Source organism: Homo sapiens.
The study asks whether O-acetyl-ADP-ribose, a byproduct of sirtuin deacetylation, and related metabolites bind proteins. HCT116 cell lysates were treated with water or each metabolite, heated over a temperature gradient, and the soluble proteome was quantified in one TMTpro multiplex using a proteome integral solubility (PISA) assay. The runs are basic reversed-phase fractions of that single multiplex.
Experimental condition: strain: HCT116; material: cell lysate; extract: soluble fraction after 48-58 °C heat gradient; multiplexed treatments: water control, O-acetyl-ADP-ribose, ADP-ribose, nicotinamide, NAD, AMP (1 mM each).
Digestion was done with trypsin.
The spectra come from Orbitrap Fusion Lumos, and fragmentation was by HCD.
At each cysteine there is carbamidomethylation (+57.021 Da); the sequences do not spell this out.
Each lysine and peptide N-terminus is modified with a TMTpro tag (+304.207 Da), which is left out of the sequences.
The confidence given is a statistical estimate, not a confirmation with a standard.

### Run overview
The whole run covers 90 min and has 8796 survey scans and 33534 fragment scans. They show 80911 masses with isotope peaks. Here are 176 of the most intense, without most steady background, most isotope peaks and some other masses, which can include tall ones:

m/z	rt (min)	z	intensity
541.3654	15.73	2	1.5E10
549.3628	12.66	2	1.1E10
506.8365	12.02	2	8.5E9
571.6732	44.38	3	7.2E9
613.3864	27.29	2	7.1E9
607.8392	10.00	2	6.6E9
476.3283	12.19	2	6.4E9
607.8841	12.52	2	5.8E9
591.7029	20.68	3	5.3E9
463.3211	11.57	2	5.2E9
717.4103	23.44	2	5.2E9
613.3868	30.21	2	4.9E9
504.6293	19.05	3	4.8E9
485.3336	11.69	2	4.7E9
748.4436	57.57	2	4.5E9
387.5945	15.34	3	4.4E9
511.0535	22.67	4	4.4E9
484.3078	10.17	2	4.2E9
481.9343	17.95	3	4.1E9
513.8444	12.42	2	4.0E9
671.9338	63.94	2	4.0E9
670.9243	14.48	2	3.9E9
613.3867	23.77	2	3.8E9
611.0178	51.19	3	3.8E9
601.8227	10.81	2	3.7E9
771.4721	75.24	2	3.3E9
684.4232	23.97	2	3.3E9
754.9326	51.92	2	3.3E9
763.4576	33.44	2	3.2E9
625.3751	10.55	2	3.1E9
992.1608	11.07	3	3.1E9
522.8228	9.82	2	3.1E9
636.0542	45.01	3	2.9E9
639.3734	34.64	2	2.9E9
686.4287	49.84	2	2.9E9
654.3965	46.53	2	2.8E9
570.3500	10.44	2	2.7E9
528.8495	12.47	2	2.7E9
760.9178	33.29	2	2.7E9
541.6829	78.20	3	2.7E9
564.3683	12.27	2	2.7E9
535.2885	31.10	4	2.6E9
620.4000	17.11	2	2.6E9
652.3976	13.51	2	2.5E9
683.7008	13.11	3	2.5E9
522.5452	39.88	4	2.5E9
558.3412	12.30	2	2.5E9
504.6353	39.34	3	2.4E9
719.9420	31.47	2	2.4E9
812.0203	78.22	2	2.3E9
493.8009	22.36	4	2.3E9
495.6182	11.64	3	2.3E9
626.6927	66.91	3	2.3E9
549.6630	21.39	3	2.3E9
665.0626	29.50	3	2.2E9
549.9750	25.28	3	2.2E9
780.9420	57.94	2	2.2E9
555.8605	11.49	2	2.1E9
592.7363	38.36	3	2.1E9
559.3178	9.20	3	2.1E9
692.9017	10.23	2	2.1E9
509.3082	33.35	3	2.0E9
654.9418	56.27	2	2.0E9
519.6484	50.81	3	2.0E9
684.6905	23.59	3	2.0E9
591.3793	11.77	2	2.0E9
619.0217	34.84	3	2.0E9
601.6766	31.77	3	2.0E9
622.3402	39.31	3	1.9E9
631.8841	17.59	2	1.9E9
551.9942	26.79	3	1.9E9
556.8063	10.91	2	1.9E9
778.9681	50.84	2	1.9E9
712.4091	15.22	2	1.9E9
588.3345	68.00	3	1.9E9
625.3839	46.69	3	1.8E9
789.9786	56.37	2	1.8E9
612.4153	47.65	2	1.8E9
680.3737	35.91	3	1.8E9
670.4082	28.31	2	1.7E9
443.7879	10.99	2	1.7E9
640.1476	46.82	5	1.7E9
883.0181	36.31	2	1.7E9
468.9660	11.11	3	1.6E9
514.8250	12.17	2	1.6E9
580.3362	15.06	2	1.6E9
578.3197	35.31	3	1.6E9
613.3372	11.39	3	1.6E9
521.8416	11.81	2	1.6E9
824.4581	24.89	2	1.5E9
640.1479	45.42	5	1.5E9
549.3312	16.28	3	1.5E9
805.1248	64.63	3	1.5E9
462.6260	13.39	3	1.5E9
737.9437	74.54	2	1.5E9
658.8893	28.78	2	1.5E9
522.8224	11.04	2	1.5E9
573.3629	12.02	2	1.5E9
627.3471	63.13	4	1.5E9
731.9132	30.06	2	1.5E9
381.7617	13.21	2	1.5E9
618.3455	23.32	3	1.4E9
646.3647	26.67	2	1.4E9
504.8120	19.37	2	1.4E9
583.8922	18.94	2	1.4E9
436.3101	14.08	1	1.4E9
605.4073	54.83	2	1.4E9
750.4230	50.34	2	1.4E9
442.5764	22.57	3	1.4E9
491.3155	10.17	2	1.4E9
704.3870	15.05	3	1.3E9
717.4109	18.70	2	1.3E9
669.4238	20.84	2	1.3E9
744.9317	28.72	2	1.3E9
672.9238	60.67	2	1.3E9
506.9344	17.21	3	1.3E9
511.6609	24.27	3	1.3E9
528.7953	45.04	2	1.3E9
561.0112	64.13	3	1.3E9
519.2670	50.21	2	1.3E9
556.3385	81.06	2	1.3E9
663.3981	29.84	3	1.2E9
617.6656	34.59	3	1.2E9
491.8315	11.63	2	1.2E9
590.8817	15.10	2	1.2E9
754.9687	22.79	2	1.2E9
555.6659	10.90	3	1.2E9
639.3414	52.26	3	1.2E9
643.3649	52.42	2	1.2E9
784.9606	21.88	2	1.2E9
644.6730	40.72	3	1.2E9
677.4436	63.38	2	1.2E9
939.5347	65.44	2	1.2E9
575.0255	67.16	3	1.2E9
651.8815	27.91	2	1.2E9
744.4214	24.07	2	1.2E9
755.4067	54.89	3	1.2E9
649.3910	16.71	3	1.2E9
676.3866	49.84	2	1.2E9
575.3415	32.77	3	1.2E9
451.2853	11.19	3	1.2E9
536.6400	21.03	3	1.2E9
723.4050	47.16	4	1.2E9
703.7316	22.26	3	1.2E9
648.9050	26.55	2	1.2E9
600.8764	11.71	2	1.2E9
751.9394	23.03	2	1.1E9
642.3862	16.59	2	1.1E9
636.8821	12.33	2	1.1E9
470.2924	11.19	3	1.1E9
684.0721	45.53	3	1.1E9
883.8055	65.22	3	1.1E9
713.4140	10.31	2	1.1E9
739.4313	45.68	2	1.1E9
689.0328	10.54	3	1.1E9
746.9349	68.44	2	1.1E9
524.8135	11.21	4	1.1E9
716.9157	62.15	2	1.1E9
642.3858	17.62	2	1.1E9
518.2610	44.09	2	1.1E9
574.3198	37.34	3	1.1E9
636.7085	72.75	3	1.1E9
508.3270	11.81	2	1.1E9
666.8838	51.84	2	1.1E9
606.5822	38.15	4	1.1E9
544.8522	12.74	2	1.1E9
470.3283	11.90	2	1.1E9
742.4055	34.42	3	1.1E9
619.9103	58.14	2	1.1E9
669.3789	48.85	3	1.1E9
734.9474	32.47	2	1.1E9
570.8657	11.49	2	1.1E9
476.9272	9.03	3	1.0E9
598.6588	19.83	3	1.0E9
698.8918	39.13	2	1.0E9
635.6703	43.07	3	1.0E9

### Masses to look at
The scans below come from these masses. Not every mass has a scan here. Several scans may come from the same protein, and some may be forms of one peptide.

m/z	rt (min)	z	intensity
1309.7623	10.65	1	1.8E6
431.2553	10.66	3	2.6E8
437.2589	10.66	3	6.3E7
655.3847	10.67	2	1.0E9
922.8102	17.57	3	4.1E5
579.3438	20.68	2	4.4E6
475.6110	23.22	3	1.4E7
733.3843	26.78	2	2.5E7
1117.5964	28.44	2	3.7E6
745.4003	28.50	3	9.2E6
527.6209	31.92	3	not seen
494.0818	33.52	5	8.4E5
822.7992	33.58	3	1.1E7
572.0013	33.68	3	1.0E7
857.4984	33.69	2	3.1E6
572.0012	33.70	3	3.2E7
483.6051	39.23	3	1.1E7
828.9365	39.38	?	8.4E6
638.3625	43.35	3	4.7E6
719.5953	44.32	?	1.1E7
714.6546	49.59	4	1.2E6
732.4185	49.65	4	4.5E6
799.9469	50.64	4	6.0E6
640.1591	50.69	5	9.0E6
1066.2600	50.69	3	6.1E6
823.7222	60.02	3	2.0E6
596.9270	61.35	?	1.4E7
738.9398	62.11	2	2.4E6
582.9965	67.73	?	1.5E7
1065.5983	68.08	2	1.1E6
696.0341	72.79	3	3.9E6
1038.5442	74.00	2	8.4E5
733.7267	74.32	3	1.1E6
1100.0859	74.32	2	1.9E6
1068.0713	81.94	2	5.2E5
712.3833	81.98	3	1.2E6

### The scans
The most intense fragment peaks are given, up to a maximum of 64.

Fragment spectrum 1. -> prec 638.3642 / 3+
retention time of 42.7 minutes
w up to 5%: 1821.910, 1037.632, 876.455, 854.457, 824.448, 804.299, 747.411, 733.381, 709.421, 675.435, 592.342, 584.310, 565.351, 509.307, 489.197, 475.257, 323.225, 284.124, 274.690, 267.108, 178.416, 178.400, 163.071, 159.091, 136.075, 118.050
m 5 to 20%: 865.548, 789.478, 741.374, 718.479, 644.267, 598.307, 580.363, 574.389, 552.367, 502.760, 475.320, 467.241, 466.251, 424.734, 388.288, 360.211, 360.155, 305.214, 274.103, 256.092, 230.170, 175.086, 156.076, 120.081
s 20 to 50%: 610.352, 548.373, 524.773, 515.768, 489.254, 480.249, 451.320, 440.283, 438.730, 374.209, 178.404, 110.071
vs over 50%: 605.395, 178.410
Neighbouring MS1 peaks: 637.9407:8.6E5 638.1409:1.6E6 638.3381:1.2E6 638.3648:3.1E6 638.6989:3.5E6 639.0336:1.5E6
Fragment assignments: 451.320 -> y1; 548.373 -> y2; 274.690 -> y2(2+); 605.395 -> y3; 718.479 -> y4; 865.548 -> y5; 1037.632 -> y7; 509.307 -> b2; 610.352 -> b3; 747.411 -> b4; 374.209 -> b4(2+); 876.455 -> b5; 438.730 -> b5(2+); 489.254 -> b6(2+); 524.773 -> b7(2+); 598.307 -> b8(2+); 592.342 -> b3-H2O; 480.249 -> b6-H2O(2+); 515.768 -> b7-H2O(2+); 267.108 -> internal HE; 110.071 -> imm H; 120.081 -> imm F; 305.214 -> cleaved tag
Possible peptides:
#1 FGTHETAFLGPK (99%)

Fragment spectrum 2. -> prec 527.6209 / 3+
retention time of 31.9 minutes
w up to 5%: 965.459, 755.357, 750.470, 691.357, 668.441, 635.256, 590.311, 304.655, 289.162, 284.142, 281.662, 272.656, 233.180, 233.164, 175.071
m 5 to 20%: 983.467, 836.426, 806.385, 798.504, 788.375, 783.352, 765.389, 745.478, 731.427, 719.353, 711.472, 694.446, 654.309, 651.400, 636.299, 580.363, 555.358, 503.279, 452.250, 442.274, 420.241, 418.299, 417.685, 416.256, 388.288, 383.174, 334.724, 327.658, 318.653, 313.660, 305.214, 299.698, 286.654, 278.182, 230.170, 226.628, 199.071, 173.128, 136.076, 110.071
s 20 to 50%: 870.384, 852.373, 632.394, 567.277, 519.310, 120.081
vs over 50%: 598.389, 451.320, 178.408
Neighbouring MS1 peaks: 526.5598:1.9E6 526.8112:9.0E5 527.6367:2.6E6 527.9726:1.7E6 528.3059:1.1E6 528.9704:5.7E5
Fragment assignments: 451.320 -> y1; 598.389 -> y2; 299.698 -> y2(2+); 711.472 -> y3; 798.504 -> y4; 452.250 -> b1; 567.277 -> b2; 654.309 -> b3; 783.352 -> b4; 870.384 -> b5; 983.467 -> b6; 694.446 -> y3-NH3; 503.279 -> b2-CH4SO; 590.311 -> b3-CH4SO; 636.299 -> b3-H2O; 719.353 -> b4-CH4SO; 806.385 -> b5-CH4SO; 852.373 -> b5-H2O; 965.459 -> b6-H2O; 755.357 -> a4; 120.081 -> imm F; 305.214 -> cleaved tag
Possible peptides:
#1 M[+15.9949]DSESLFK (99%)

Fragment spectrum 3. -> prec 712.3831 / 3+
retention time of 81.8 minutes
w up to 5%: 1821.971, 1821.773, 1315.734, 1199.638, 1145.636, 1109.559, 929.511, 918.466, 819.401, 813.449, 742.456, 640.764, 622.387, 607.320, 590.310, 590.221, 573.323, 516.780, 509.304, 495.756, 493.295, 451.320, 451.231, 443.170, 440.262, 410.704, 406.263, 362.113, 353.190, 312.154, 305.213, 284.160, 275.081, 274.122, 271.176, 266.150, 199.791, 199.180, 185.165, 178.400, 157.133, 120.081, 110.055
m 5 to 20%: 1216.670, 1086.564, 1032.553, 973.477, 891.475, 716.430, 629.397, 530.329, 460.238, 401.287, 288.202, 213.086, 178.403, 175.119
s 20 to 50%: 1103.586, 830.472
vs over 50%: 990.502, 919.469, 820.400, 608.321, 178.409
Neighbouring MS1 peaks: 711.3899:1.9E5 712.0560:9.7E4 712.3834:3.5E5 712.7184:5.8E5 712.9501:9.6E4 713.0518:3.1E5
Fragment assignments: 175.119 -> y1; 288.202 -> y2; 401.287 -> y3; 530.329 -> y4; 629.397 -> y5; 716.430 -> y6; 830.472 -> y7; 990.502 -> y8; 495.756 -> y8(2+); 1103.586 -> y9; 1216.670 -> y10; 1315.734 -> y11; 406.263 -> b1; 493.295 -> b2; 608.321 -> b3; 820.400 -> b5; 919.469 -> b6; 1032.553 -> b7; 1145.636 -> b8; 271.176 -> y2-NH3; 813.449 -> y7-NH3; 973.477 -> y8-NH3; 1086.564 -> y9-NH3; 1199.638 -> y10-NH3; 590.310 -> b3-H2O; 891.475 -> a6; 213.086 -> internal DP; 274.122 -> internal LC; 275.081 -> internal CN; 312.154 -> internal PDV; 362.113 -> internal CNS; 305.213 -> cleaved tag
Possible peptides:
#1 TSDPDVILCNSVELIR (99%)

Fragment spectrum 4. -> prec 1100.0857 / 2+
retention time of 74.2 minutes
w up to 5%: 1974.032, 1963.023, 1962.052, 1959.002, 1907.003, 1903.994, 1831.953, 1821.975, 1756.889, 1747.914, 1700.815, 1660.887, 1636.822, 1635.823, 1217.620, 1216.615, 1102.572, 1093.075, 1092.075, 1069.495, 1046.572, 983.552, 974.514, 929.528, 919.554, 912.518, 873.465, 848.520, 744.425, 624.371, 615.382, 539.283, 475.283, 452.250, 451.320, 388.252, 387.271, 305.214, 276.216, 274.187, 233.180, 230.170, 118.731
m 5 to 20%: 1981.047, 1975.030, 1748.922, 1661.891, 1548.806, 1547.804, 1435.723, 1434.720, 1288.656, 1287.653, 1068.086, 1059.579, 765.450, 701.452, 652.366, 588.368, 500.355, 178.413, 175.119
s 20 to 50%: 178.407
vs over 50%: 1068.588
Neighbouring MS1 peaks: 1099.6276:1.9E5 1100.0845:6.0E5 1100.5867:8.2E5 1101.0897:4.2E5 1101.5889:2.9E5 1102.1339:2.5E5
Fragment assignments: 175.119 -> y1; 274.187 -> y2; 387.271 -> y3; 500.355 -> y4; 615.382 -> y5; 744.425 -> y6; 873.465 -> y7; 974.514 -> y8; 1102.572 -> y9; 1216.615 -> y10; 1287.653 -> y11; 1434.720 -> y12; 1547.804 -> y13; 1660.887 -> y14; 1747.914 -> y15; 452.250 -> b1; 539.283 -> b2; 652.366 -> b3; 765.450 -> b4; 912.518 -> b5; 983.552 -> b6; 475.283 -> b2-CH4SO; 588.368 -> b3-CH4SO; 701.452 -> b4-CH4SO; 848.520 -> b5-CH4SO; 919.554 -> b6-CH4SO; 1635.823 -> b12-CH4SO; 624.371 -> a3; 1068.086 -> parent-CH4SO(2+); 305.214 -> cleaved tag; 1217.620 -> y10 isotope; 1288.656 -> y11 isotope; 1435.723 -> y12 isotope; 1548.806 -> y13 isotope; 1636.822 -> b12-CH4SO isotope
Possible peptides:
#1 M[+15.9949]SLIFANQTEEDILVR (99%)

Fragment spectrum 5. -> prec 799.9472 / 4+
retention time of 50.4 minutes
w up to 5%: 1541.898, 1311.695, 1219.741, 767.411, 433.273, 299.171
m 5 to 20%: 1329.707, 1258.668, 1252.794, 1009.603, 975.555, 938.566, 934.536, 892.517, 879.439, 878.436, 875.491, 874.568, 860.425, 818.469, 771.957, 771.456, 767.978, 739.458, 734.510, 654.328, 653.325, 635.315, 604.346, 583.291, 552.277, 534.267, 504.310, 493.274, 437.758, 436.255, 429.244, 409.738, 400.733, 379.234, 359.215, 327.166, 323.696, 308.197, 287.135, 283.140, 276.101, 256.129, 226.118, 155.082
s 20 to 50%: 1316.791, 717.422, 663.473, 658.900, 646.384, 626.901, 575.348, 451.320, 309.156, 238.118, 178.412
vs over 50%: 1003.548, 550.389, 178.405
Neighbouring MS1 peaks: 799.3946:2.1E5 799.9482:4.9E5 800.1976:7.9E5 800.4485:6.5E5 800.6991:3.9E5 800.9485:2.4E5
Fragment assignments: 451.320 -> y1; 550.389 -> y2; 663.473 -> y3; 734.510 -> y4; 938.566 -> y6; 1009.603 -> y7; 1219.741 -> y9; 1316.791 -> y10; 658.900 -> y10(2+); 1541.898 -> y13; 771.456 -> y13(2+); 934.536 -> y17(2+); 433.273 -> b2; 504.310 -> b3; 575.348 -> b4; 646.384 -> b5; 717.422 -> b6; 818.469 -> b7; 875.491 -> b8; 1003.548 -> b9; 1258.668 -> b12; 1329.707 -> b13; 874.568 -> y6-CH4SO; 1252.794 -> y10-CH4SO; 626.901 -> y10-CH4SO(2+); 739.458 -> y13-CH4SO(2+); 975.555 -> a9; 155.082 -> internal PG; 226.118 -> internal QP; 238.118 -> internal PGT-H2O; 256.129 -> internal PGT; 276.101 -> internal AGM[+15.9949]; 283.140 -> internal GQP; 287.135 -> internal TGQ; 308.197 -> internal PPL; 327.166 -> internal PGTA; 379.234 -> internal APPL; 436.255 -> internal PPLAG; 583.291 -> internal PPLAGM[+15.9949]; 771.957 -> y13(2+) isotope
Possible peptides:
#1 GAAAAATGQPGTAPAGTPGAPPLAGM[+15.9949]AIVK (99%)

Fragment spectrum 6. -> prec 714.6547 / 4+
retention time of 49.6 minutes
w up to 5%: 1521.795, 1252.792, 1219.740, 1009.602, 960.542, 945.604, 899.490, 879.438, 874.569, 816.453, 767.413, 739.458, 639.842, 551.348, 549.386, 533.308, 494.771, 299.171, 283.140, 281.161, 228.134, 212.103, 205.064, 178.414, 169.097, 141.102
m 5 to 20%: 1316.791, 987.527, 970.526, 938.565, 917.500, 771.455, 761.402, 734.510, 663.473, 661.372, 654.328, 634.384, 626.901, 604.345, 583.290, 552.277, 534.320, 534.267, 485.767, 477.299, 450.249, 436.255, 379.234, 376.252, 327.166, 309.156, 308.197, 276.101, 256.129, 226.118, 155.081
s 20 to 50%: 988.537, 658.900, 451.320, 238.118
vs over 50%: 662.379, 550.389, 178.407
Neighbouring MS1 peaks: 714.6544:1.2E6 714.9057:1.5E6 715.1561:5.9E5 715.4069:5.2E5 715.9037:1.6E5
Compared with scan 5, this peptide measures about 341.17 Da lighter. Recurring here: scan 5's y3, y4, y6, y7, y9, y10, y10(2+) and y13(2+). Shifted by that mass: that scan's b6 to 376.252 (b1 here), b7 to 477.299 (b2 here), b8 to 534.320 (b3 here), b9 to 662.379 (b4 here), b12 to 917.500 (b7 here).
Fragment assignments: 451.320 -> y1; 550.389 -> y2; 663.473 -> y3; 734.510 -> y4; 938.565 -> y6; 1009.602 -> y7; 1219.740 -> y9; 1316.791 -> y10; 658.900 -> y10(2+); 771.455 -> y13(2+); 376.252 -> b1; 477.299 -> b2; 534.320 -> b3; 662.379 -> b4; 816.453 -> b6; 917.500 -> b7; 988.537 -> b8; 874.569 -> y6-CH4SO; 945.604 -> y7-CH4SO; 1252.792 -> y10-CH4SO; 626.901 -> y10-CH4SO(2+); 739.458 -> y13-CH4SO(2+); 899.490 -> b7-H2O; 970.526 -> b8-H2O; 1521.795 -> b15-H2O; 634.384 -> a4; 960.542 -> a8; 141.102 -> internal AP-CO; 155.081 -> internal PG; 169.097 -> internal AP; 205.064 -> internal GM[+15.9949]; 226.118 -> internal QP; 238.118 -> internal PGT-H2O; 256.129 -> internal PGT; 276.101 -> internal AGM[+15.9949]; 283.140 -> internal GQP; 308.197 -> internal PPL; 327.166 -> internal PGTA; 379.234 -> internal APPL; 436.255 -> internal PPLAG; 533.308 -> internal PGAPPL; 583.290 -> internal PPLAGM[+15.9949]
Possible peptides:
#1 ATGQPGTAPAGTPGAPPLAGM[+15.9949]AIVK (99%)

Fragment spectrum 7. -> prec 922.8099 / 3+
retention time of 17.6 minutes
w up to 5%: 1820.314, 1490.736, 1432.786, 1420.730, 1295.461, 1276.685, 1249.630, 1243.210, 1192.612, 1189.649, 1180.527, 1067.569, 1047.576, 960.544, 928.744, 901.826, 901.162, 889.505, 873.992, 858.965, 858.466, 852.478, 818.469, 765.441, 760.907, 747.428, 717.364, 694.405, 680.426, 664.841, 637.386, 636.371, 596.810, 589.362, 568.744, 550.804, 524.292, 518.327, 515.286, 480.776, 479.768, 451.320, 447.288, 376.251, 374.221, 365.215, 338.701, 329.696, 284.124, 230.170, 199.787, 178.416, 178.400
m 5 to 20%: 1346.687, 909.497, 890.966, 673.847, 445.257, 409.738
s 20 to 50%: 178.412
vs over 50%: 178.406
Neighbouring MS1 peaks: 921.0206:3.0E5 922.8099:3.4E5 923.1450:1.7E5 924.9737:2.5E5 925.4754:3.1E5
Fragment assignments: 451.320 -> y1; 637.386 -> y3; 694.405 -> y4; 765.441 -> y5; 852.478 -> y6; 909.497 -> y7; 1192.612 -> y10; 596.810 -> y10(2+); 1249.630 -> y11; 1346.687 -> y12; 673.847 -> y12(2+); 717.364 -> y13(2+); 1490.736 -> y14; 376.251 -> b1; 447.288 -> b2; 518.327 -> b3; 589.362 -> b4; 747.428 -> b6; 818.469 -> b7; 889.505 -> b8; 960.544 -> b9; 1047.576 -> b10; 1189.649 -> b12; 1276.685 -> b13; 1420.730 -> b15; 338.701 -> y4-H2O(2+); 374.221 -> y5-H2O(2+); 664.841 -> y12-H2O(2+); 284.124 -> internal PGE
Possible peptides:
#1 AAAASAAAASAASGSPGPGEGSAGGEK (99%)

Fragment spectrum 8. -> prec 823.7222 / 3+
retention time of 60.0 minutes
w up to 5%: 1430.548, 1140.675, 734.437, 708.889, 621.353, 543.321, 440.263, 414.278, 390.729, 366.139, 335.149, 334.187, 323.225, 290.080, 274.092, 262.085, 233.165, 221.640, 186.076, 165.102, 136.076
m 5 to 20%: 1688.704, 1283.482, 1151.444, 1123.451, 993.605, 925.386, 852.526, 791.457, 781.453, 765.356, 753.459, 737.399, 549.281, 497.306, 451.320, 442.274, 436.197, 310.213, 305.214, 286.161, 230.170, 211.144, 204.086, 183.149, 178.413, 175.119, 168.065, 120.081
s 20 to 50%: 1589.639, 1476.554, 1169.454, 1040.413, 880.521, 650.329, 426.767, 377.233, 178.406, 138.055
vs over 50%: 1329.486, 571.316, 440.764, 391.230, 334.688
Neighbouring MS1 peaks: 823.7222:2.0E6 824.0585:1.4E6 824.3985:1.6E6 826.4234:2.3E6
Fragment assignments: 175.119 -> y1; 335.149 -> y2; 436.197 -> y3; 549.281 -> y4; 650.329 -> y5; 765.356 -> y6; 925.386 -> y7; 1040.413 -> y8; 1169.454 -> y9; 1329.486 -> y10; 1476.554 -> y11; 1589.639 -> y12; 1688.704 -> y13; 442.274 -> b1; 221.640 -> b1(2+); 571.316 -> b2; 286.161 -> b2(2+); 334.688 -> b3(2+); 781.453 -> b4; 391.230 -> b4(2+); 880.521 -> b5; 440.764 -> b5(2+); 993.605 -> b6; 497.306 -> b6(2+); 1140.675 -> b7; 1151.444 -> y9-H2O; 414.278 -> a1; 543.321 -> a2; 753.459 -> a4; 852.526 -> a5; 183.149 -> internal PL-CO; 211.144 -> internal PL; 262.085 -> internal TC; 290.080 -> internal CE; 310.213 -> internal PLV; 120.081 -> imm F; 305.214 -> cleaved tag
Possible peptides:
#1 HEPLVLFCES[+27.9949]CDTLTCR (90%)

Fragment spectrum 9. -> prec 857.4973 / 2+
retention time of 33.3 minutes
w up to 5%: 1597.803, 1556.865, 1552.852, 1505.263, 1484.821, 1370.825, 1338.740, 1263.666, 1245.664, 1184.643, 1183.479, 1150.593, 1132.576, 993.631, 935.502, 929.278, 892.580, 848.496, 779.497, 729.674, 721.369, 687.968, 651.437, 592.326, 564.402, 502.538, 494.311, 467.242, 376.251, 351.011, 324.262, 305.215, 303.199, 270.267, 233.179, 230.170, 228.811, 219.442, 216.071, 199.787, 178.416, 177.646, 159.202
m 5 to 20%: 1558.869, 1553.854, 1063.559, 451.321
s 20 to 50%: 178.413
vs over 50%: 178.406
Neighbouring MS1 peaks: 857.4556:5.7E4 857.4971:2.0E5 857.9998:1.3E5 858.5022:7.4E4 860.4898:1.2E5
Fragment assignments: 451.321 -> y1; 564.402 -> y2; 651.437 -> y3; 779.497 -> y4; 892.580 -> y5; 993.631 -> y6; 1338.740 -> y9; 376.251 -> b1; 592.326 -> b3; 721.369 -> b4; 935.502 -> b6; 1063.559 -> b7; 1150.593 -> b8; 1263.666 -> b9; 1132.576 -> b8-H2O; 1245.664 -> b9-H2O; 848.496 -> parent-H2O(2+); 305.215 -> cleaved tag
Possible peptides:
#1 ASEETLQSLK (99%)

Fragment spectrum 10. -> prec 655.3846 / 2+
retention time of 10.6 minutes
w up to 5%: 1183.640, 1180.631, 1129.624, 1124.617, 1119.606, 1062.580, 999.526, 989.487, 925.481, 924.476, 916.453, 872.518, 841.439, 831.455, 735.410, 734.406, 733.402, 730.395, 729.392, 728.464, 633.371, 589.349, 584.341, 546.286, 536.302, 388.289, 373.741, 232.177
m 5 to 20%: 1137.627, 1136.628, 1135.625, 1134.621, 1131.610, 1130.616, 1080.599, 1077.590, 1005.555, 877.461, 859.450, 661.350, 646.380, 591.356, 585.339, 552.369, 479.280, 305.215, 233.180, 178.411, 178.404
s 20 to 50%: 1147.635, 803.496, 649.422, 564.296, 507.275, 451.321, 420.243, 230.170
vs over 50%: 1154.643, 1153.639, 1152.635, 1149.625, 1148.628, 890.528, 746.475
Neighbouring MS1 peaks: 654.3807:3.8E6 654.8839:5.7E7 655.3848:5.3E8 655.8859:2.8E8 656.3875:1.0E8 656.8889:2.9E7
Fragment assignments: 451.321 -> y1; 552.369 -> y2; 649.422 -> y3; 746.475 -> y4; 373.741 -> y4(2+); 803.496 -> y5; 890.528 -> y6; 420.243 -> b1; 507.275 -> b2; 564.296 -> b3; 661.350 -> b4; 859.450 -> b6; 728.464 -> y4-H2O; 872.518 -> y6-H2O; 546.286 -> b3-H2O; 841.439 -> b6-H2O; 479.280 -> a2; 536.302 -> a3; 831.455 -> a6; 646.380 -> parent-H2O(2+); 305.215 -> cleaved tag
Possible peptides:
#1 DSGPPTK (99%)

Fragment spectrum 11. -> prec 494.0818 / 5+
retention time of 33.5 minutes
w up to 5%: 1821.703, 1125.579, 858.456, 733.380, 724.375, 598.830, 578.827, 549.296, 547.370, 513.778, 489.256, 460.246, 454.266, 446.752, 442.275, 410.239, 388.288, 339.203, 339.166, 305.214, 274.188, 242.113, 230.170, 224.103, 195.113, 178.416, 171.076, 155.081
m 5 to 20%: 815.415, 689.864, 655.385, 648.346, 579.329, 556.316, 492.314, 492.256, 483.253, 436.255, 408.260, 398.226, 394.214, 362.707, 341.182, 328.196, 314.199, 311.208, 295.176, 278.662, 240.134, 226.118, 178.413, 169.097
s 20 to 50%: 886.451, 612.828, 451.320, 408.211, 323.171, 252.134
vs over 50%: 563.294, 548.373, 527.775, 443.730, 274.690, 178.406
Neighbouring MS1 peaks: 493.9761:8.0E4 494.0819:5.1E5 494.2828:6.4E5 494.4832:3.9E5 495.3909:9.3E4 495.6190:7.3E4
Fragment assignments: 451.320 -> y1; 548.373 -> y2; 274.690 -> y2(2+); 492.314 -> y7(2+); 442.275 -> b1; 556.316 -> b3; 278.662 -> b3(2+); 655.385 -> b4; 328.196 -> b4(2+); 815.415 -> b5; 408.211 -> b5(2+); 886.451 -> b6; 443.730 -> b6(2+); 492.256 -> b7(2+); 527.775 -> b8(2+); 1125.579 -> b9; 563.294 -> b9(2+); 612.828 -> b10(2+); 648.346 -> b11(2+); 483.253 -> b7-H2O(2+); 689.864 -> b12-H2O(2+); 733.380 -> b13-H2O(2+); 858.456 -> a6; 155.081 -> internal PG; 169.097 -> internal AP; 195.113 -> internal PP; 226.118 -> internal PGA; 240.134 -> internal APA; 252.134 -> internal PPG; 323.171 -> internal PPGA; 339.166 -> internal SPPG; 339.203 -> internal PAAV; 410.239 -> internal PAAVA; 436.255 -> internal PPGAI; 305.214 -> cleaved tag
Possible peptides:
#1 HGGVCAPAAVATSPPGAIPK (99%)

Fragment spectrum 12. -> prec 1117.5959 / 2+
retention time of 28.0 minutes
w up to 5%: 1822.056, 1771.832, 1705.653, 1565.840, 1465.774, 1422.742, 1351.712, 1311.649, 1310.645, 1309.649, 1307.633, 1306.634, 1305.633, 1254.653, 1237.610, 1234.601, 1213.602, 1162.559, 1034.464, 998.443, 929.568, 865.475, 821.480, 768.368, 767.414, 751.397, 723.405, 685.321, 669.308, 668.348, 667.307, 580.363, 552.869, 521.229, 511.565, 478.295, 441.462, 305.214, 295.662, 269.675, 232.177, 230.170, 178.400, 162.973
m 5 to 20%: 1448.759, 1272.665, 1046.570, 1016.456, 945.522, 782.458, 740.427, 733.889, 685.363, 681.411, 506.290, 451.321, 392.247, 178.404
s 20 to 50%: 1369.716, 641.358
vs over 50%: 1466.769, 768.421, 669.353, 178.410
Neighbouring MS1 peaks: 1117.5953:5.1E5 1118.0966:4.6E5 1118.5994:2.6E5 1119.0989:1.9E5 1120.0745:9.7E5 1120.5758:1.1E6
Fragment assignments: 451.321 -> y1; 580.363 -> y2; 681.411 -> y3; 782.458 -> y4; 945.522 -> y5; 1046.570 -> y6; 1272.665 -> y8; 1369.716 -> y9; 685.363 -> y9(2+); 1466.769 -> y10; 733.889 -> y10(2+); 1565.840 -> y11; 392.247 -> b1; 506.290 -> b2; 669.353 -> b3; 768.421 -> b4; 865.475 -> b5; 1254.653 -> y8-H2O; 1351.712 -> y9-H2O; 1448.759 -> y10-H2O; 751.397 -> b4-NH3; 478.295 -> a2; 641.358 -> a3; 740.427 -> a4; 685.321 -> internal PPPETY; 305.214 -> cleaved tag
Possible peptides:
#1 SNYVPPPETYTTEK (99%)

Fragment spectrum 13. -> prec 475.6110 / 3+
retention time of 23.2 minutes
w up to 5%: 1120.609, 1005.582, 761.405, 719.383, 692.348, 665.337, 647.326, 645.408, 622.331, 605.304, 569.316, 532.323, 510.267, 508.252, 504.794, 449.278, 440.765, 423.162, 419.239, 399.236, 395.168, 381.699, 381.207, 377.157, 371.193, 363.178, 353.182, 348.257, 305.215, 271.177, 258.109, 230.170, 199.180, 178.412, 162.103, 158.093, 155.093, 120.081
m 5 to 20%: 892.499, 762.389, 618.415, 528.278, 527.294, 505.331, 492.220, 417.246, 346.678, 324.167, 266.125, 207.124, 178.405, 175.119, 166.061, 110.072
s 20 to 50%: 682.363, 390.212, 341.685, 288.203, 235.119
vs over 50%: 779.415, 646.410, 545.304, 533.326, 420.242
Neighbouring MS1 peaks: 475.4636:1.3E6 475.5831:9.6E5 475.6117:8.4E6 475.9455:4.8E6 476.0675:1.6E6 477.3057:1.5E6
Fragment assignments: 175.119 -> y1; 288.203 -> y2; 417.246 -> y3; 545.304 -> y4; 682.363 -> y5; 341.685 -> y5(2+); 779.415 -> y6; 390.212 -> y6(2+); 892.499 -> y7; 1005.582 -> y8; 420.242 -> b1; 533.326 -> b2; 646.410 -> b3; 440.765 -> b5(2+); 504.794 -> b6(2+); 569.316 -> b7(2+); 158.093 -> y1-NH3; 271.177 -> y2-NH3; 399.236 -> y3-H2O; 527.294 -> y4-H2O; 528.278 -> y4-NH3; 665.337 -> y5-NH3; 761.405 -> y6-H2O; 762.389 -> y6-NH3; 381.207 -> y6-H2O(2+); 381.699 -> y6-NH3(2+); 505.331 -> a2; 618.415 -> a3; 207.124 -> internal PH-CO; 235.119 -> internal PH; 258.109 -> internal QE; 266.125 -> internal HQ; 353.182 -> internal QEL-H2O; 363.178 -> internal PHQ; 371.193 -> internal QEL; 377.157 -> internal HQE-H2O; 395.168 -> internal HQE; 492.220 -> internal PHQE; 508.252 -> internal HQEL; 605.304 -> internal PHQEL; 110.072 -> imm H; 305.215 -> cleaved tag
Possible peptides:
#1 DLLPHQELR (99%)

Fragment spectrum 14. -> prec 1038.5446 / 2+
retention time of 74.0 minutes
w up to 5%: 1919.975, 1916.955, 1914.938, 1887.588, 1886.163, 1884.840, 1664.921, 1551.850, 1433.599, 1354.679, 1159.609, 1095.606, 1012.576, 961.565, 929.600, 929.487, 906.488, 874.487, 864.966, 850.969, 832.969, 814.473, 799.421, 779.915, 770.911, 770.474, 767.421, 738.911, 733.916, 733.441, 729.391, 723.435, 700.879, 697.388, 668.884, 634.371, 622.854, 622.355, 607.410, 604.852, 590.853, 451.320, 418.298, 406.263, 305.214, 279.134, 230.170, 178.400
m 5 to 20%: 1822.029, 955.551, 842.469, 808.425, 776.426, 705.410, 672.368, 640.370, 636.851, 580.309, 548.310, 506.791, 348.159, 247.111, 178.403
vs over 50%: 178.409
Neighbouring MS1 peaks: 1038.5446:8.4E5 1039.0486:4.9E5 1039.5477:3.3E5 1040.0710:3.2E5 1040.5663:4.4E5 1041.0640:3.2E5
Fragment assignments: 247.111 -> y2; 348.159 -> y3; 406.263 -> b1; 705.410 -> b4; 842.469 -> b5; 955.551 -> b6; 1012.576 -> b7; 1159.609 -> b8; 636.851 -> b9(2+); 672.368 -> b10(2+); 700.879 -> b11(2+); 729.391 -> b12(2+); 779.915 -> b13(2+); 808.425 -> b14(2+); 864.966 -> b15(2+); 1095.606 -> b8-CH4SO; 770.911 -> b13-H2O(2+); 1551.850 -> b14-CH4SO; 799.421 -> b14-H2O(2+); 1664.921 -> b15-CH4SO; 906.488 -> b16-H2O(2+); 814.473 -> a5; 305.214 -> cleaved tag
Possible peptides:
#1 TLADHLGM[+15.9949]IAGGTGITPM (99%)

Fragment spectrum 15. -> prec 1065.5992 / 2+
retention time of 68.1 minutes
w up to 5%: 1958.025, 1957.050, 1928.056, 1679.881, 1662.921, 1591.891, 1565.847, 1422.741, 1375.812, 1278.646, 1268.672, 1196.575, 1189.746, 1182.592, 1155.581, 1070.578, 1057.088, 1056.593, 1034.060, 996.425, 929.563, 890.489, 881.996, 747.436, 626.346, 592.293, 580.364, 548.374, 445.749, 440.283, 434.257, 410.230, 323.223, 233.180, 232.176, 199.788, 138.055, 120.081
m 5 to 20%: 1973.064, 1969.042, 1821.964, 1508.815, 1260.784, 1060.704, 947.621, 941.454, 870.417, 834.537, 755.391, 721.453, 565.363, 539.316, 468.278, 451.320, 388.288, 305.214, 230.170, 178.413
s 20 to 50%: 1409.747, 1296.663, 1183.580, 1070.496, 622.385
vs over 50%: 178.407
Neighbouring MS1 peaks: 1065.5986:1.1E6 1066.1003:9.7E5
Fragment assignments: 451.320 -> y1; 565.363 -> y2; 622.385 -> y3; 721.453 -> y4; 834.537 -> y5; 947.621 -> y6; 1060.704 -> y7; 1189.746 -> y8; 1260.784 -> y9; 1375.812 -> y10; 1591.891 -> y12; 1662.921 -> y13; 468.278 -> b1; 539.316 -> b2; 626.346 -> b3; 755.391 -> b4; 870.417 -> b5; 941.454 -> b6; 1070.496 -> b7; 1183.580 -> b8; 1296.663 -> b9; 1409.747 -> b10; 1508.815 -> b11; 1565.847 -> b12; 1679.881 -> b13; 1278.646 -> b9-H2O; 440.283 -> a1; 1155.581 -> a8; 1268.672 -> a9; 1056.593 -> parent-H2O(2+); 1057.088 -> parent-NH3(2+); 305.214 -> cleaved tag
Possible peptides:
#1 YASEDAELLLVGNK (99%)

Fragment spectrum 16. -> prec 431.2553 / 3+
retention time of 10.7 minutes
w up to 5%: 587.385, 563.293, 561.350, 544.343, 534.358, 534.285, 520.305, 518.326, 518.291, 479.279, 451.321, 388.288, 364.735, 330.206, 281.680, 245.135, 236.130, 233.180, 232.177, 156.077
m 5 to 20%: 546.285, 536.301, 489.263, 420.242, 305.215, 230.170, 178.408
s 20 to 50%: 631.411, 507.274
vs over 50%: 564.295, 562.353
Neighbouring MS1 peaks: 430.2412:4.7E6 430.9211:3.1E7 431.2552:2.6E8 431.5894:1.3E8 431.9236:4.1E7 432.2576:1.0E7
Relative to scan 10, the neutral mass is about 18.01 Da lighter. The peaks in common include scan 10's b1, b2, b3 and y1. Moved by the same mass, divided by the ion's charge: scan 10's y2 to 534.358, y3 to 631.411, y4(2+) to 364.735.
Fragment assignments: 451.321 -> y1; 534.358 -> y2; 631.411 -> y3; 364.735 -> y4(2+); 420.242 -> b1; 507.274 -> b2; 564.295 -> b3; 489.263 -> b2-H2O; 546.285 -> b3-H2O; 479.279 -> a2; 536.301 -> a3; 305.215 -> cleaved tag
Possible peptides:
#1 DSGPPT[-18.0106]K (90%)

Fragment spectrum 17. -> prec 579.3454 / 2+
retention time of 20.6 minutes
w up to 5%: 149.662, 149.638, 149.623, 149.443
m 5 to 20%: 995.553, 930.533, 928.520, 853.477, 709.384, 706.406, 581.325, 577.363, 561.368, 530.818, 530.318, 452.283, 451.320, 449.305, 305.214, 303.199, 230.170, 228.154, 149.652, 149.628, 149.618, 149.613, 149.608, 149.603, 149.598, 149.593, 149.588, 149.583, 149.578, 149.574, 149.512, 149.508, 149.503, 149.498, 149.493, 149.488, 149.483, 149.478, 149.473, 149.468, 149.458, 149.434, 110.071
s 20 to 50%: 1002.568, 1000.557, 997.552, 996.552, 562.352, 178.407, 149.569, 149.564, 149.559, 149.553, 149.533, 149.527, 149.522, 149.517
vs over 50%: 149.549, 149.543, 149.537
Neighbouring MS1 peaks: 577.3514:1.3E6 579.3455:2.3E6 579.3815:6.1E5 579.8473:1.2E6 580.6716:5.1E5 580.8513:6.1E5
Fragment assignments: no ion series assigned
Possible peptides: not identified

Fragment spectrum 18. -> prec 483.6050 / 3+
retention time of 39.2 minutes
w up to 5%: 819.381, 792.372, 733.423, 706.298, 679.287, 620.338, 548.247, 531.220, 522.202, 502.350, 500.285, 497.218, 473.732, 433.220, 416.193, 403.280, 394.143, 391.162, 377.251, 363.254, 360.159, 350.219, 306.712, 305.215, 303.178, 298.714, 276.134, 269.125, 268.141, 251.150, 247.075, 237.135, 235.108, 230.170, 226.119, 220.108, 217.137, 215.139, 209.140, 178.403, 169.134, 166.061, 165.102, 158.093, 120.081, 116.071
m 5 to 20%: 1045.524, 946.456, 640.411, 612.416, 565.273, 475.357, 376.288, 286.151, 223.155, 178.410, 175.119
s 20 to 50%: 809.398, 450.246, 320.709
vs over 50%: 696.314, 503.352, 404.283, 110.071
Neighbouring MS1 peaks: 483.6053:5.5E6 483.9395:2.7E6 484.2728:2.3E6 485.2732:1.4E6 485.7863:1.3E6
Fragment assignments: 175.119 -> y1; 303.178 -> y2; 450.246 -> y3; 565.273 -> y4; 696.314 -> y5; 809.398 -> y6; 946.456 -> y7; 473.732 -> y7(2+); 1045.524 -> y8; 404.283 -> b1; 503.352 -> b2; 640.411 -> b3; 320.709 -> b3(2+); 377.251 -> b4(2+); 500.285 -> b6(2+); 158.093 -> y1-NH3; 286.151 -> y2-NH3; 433.220 -> y3-NH3; 548.247 -> y4-NH3; 679.287 -> y5-NH3; 792.372 -> y6-NH3; 376.288 -> a1; 475.357 -> a2; 612.416 -> a3; 209.140 -> internal VH-CO; 223.155 -> internal HI-CO; 237.135 -> internal VH; 247.075 -> internal MD; 251.150 -> internal HI; 276.134 -> internal FQ; 350.219 -> internal VHI; 360.159 -> internal IMD; 391.162 -> internal DFQ; 394.143 -> internal MDF; 497.218 -> internal HIMD; 522.202 -> internal MDFQ; 110.071 -> imm H; 120.081 -> imm F; 305.215 -> cleaved tag
Possible peptides:
#1 VVHIMDFQR (99%)

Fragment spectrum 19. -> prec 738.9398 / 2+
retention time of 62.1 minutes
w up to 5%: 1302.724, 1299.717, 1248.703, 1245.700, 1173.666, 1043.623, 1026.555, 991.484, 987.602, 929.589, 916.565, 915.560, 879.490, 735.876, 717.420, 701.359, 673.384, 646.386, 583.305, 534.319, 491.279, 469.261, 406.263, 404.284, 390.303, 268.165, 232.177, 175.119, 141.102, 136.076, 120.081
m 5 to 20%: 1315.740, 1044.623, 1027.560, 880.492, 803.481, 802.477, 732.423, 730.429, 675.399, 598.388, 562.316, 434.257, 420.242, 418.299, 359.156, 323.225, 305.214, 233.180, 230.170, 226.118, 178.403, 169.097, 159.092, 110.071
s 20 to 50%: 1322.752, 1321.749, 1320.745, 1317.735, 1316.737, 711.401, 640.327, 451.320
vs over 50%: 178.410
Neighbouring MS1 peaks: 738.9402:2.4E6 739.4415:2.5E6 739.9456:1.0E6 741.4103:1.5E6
Fragment assignments: 451.320 -> y1; 598.388 -> y2; 802.477 -> y4; 915.560 -> y5; 1043.623 -> y7; 434.257 -> b1; 491.279 -> b2; 562.316 -> b3; 675.399 -> b4; 732.423 -> b5; 879.490 -> b6; 1026.555 -> b7; 406.263 -> a1; 534.319 -> a3; 730.429 -> parent-NH3(2+); 120.081 -> imm F; 305.214 -> cleaved tag
Possible peptides:
#1 EGALGFFK (99%)

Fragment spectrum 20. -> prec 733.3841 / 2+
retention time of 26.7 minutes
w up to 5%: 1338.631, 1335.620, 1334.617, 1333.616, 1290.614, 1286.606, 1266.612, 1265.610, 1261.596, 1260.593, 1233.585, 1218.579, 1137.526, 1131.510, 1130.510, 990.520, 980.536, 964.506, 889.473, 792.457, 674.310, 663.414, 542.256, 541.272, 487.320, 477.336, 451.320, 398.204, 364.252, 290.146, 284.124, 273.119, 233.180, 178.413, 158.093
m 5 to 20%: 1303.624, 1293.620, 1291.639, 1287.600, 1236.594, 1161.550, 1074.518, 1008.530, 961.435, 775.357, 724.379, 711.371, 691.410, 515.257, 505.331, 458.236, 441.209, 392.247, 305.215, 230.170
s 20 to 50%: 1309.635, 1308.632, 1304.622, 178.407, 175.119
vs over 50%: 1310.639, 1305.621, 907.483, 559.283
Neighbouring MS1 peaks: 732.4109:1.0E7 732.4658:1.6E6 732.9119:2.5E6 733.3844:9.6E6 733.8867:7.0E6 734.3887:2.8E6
Fragment assignments: 175.119 -> y1; 290.146 -> y2; 458.236 -> y4; 559.283 -> y5; 674.310 -> y6; 775.357 -> y7; 961.435 -> y8; 1074.518 -> y9; 392.247 -> b1; 505.331 -> b2; 691.410 -> b3; 792.457 -> b4; 907.483 -> b5; 1008.530 -> b6; 1291.639 -> b9; 158.093 -> y1-NH3; 273.119 -> y2-NH3; 441.209 -> y4-NH3; 541.272 -> y5-H2O; 542.256 -> y5-NH3; 487.320 -> b2-H2O; 889.473 -> b5-H2O; 990.520 -> b6-H2O; 364.252 -> a1; 477.336 -> a2; 663.414 -> a3; 980.536 -> a6; 724.379 -> parent-H2O(2+); 284.124 -> internal PAD; 305.215 -> cleaved tag
Possible peptides:
#1 SIWTDTPADR (99%)

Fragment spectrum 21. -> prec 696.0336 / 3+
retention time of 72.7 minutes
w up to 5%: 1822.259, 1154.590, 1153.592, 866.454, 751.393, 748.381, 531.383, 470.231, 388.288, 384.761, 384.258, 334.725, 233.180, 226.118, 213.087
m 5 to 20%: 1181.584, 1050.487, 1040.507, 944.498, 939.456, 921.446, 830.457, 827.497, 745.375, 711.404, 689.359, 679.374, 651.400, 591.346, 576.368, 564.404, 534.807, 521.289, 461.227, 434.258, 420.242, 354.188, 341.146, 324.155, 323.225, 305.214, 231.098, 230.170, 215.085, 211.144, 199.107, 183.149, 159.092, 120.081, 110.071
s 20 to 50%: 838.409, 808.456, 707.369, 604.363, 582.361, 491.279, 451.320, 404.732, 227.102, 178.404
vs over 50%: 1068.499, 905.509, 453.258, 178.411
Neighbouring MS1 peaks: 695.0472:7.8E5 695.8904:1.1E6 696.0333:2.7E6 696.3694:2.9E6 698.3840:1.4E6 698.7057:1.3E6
Fragment assignments: 451.320 -> y1; 582.361 -> y2; 711.404 -> y3; 808.456 -> y4; 404.732 -> y4(2+); 905.509 -> y5; 453.258 -> y5(2+); 434.258 -> b1; 521.289 -> b2; 707.369 -> b3; 838.409 -> b4; 939.456 -> b5; 1068.499 -> b6; 1181.584 -> b7; 689.359 -> b3-H2O; 921.446 -> b5-H2O; 1050.487 -> b6-H2O; 679.374 -> a3; 1040.507 -> a6; 1153.592 -> a7; 183.149 -> internal LP-CO; 199.107 -> internal PE-CO; 211.144 -> internal LP; 213.087 -> internal TE-H2O; 227.102 -> internal PE; 231.098 -> internal TE; 324.155 -> internal PPE; 159.092 -> imm W; 305.214 -> cleaved tag; 1154.590 -> a7 isotope
Possible peptides:
#1 ESWMTELPPEMK (99%)

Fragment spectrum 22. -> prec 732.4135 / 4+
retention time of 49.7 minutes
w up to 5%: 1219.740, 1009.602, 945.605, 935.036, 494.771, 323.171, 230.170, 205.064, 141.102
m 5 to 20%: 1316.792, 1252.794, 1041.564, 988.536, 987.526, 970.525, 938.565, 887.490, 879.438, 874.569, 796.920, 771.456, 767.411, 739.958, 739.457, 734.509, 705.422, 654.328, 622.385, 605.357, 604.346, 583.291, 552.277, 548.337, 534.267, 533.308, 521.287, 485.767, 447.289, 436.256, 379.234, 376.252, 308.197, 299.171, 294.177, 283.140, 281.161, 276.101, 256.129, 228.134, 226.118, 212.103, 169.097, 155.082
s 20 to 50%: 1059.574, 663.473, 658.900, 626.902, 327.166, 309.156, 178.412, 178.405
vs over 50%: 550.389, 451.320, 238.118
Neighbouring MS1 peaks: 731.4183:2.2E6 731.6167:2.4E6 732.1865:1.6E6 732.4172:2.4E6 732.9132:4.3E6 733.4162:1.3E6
Relative to scan 6, this peptide measures about 71.04 Da heavier. The peaks in common include scan 6's y3, y4, y6, y7, y9, y10, y10(2+) and y13(2+). Shifted by that mass: that scan's b2 to 548.337 (b3 here), b3 to 605.357 (b4 here), b6 to 887.490 (b7 here), b7 to 988.536 (b8 here), b8 to 1059.574 (b9 here).
Fragment assignments: 451.320 -> y1; 550.389 -> y2; 663.473 -> y3; 734.509 -> y4; 938.565 -> y6; 1009.602 -> y7; 1219.740 -> y9; 1316.792 -> y10; 658.900 -> y10(2+); 771.456 -> y13(2+); 376.252 -> b1; 447.289 -> b2; 548.337 -> b3; 605.357 -> b4; 887.490 -> b7; 988.536 -> b8; 1059.574 -> b9; 874.569 -> y6-CH4SO; 945.605 -> y7-CH4SO; 1252.794 -> y10-CH4SO; 626.902 -> y10-CH4SO(2+); 739.457 -> y13-CH4SO(2+); 970.525 -> b8-H2O; 1041.564 -> b9-H2O; 141.102 -> internal AP-CO; 155.082 -> internal PG; 169.097 -> internal AP; 205.064 -> internal GM[+15.9949]; 226.118 -> internal QP; 238.118 -> internal PGT-H2O; 256.129 -> internal PGT; 276.101 -> internal AGM[+15.9949]; 283.140 -> internal GQP; 308.197 -> internal PPL; 323.171 -> internal PGAP; 327.166 -> internal PGTA; 379.234 -> internal APPL; 436.256 -> internal PPLAG; 533.308 -> internal PGAPPL; 583.291 -> internal PPLAGM[+15.9949]; 739.958 -> y13-CH4SO(2+) isotope
Possible peptides:
#1 AATGQPGTAPAGTPGAPPLAGM[+15.9949]AIVK (99%)

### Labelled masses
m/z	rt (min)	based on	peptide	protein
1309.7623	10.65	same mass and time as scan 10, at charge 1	DSGPPTK	NUCKS1
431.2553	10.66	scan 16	DSGPPT[-18.0106]K	NUCKS1
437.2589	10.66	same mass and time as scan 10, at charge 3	DSGPPTK	NUCKS1
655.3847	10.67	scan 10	DSGPPTK	NUCKS1
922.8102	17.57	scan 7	AAAASAAAASAASGSPGPGEGSAGGEK	TRIM28
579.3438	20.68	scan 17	unlabelled	-
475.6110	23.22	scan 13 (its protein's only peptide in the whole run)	DLLPHQELR	TRIP4 (rests on one peptide)
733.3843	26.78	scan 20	SIWTDTPADR	GPALPP1
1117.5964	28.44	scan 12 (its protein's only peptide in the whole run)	SNYVPPPETYTTEK	C1orf52 (rests on one peptide)
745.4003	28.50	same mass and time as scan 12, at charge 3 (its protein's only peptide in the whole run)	SNYVPPPETYTTEK	C1orf52 (rests on one peptide)
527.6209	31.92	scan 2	M[+15.9949]DSESLFK	GMPPA
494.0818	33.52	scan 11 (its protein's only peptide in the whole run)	HGGVCAPAAVATSPPGAIPK	TACC3 (rests on one peptide)
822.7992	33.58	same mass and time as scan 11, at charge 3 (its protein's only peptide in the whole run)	HGGVCAPAAVATSPPGAIPK	TACC3 (rests on one peptide)
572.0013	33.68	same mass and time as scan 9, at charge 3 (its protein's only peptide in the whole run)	ASEETLQSLK	SEC14L4 (rests on one peptide)
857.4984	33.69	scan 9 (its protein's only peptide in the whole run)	ASEETLQSLK	SEC14L4 (rests on one peptide)
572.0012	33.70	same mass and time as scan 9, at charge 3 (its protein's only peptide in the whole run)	ASEETLQSLK	SEC14L4 (rests on one peptide)
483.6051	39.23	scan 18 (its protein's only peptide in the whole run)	VVHIMDFQR	MATR3 (rests on one peptide)
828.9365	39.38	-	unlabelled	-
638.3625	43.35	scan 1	FGTHETAFLGPK	PSIP1 (or a close relative)
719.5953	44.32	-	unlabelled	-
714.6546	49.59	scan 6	ATGQPGTAPAGTPGAPPLAGM[+15.9949]AIVK	TRIM28
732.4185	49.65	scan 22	AATGQPGTAPAGTPGAPPLAGM[+15.9949]AIVK	TRIM28
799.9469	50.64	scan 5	GAAAAATGQPGTAPAGTPGAPPLAGM[+15.9949]AIVK	TRIM28
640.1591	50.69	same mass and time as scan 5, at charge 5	GAAAAATGQPGTAPAGTPGAPPLAGM[+15.9949]AIVK	TRIM28
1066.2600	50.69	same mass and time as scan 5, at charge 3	GAAAAATGQPGTAPAGTPGAPPLAGM[+15.9949]AIVK	TRIM28
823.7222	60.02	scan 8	HEPLVLFCES[+27.9949]CDTLTCR	TRIM28
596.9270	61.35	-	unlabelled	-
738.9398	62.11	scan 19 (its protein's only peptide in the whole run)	EGALGFFK	SLC25A19 (rests on one peptide)
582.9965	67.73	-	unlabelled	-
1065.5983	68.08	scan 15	YASEDAELLLVGNK	RAB12
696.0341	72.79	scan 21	ESWMTELPPEMK	GPALPP1
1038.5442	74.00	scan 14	TLADHLGM[+15.9949]IAGGTGITPM	CYB5R2
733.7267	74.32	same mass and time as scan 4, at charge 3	M[+15.9949]SLIFANQTEEDILVR	CYB5R2
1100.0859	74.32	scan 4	M[+15.9949]SLIFANQTEEDILVR	CYB5R2
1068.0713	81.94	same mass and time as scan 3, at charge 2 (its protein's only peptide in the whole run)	TSDPDVILCNSVELIR	SLC7A6OS (rests on one peptide)
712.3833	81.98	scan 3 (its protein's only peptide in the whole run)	TSDPDVILCNSVELIR	SLC7A6OS (rests on one peptide)

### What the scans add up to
- Scans 4 and 14: 2 peptides of NADH-cytochrome b5 reductase 2 (CYB5R2, Q6BCY4). These scans cover residues 145-162 and 179-194 of its 276 residues.
- Scans 5, 6, 7, 8 and 22: 5 peptides of Transcription intermediary factor 1-beta (TRIM28, Q13263). These scans cover residues 5-31, 214-230 and 525-554 of its 835 residues.
- Scans 20 and 21: 2 peptides of GPALPP motifs-containing protein 1 (GPALPP1, Q8IXQ4). These scans cover residues 189-200 and 221-230 of its 340 residues.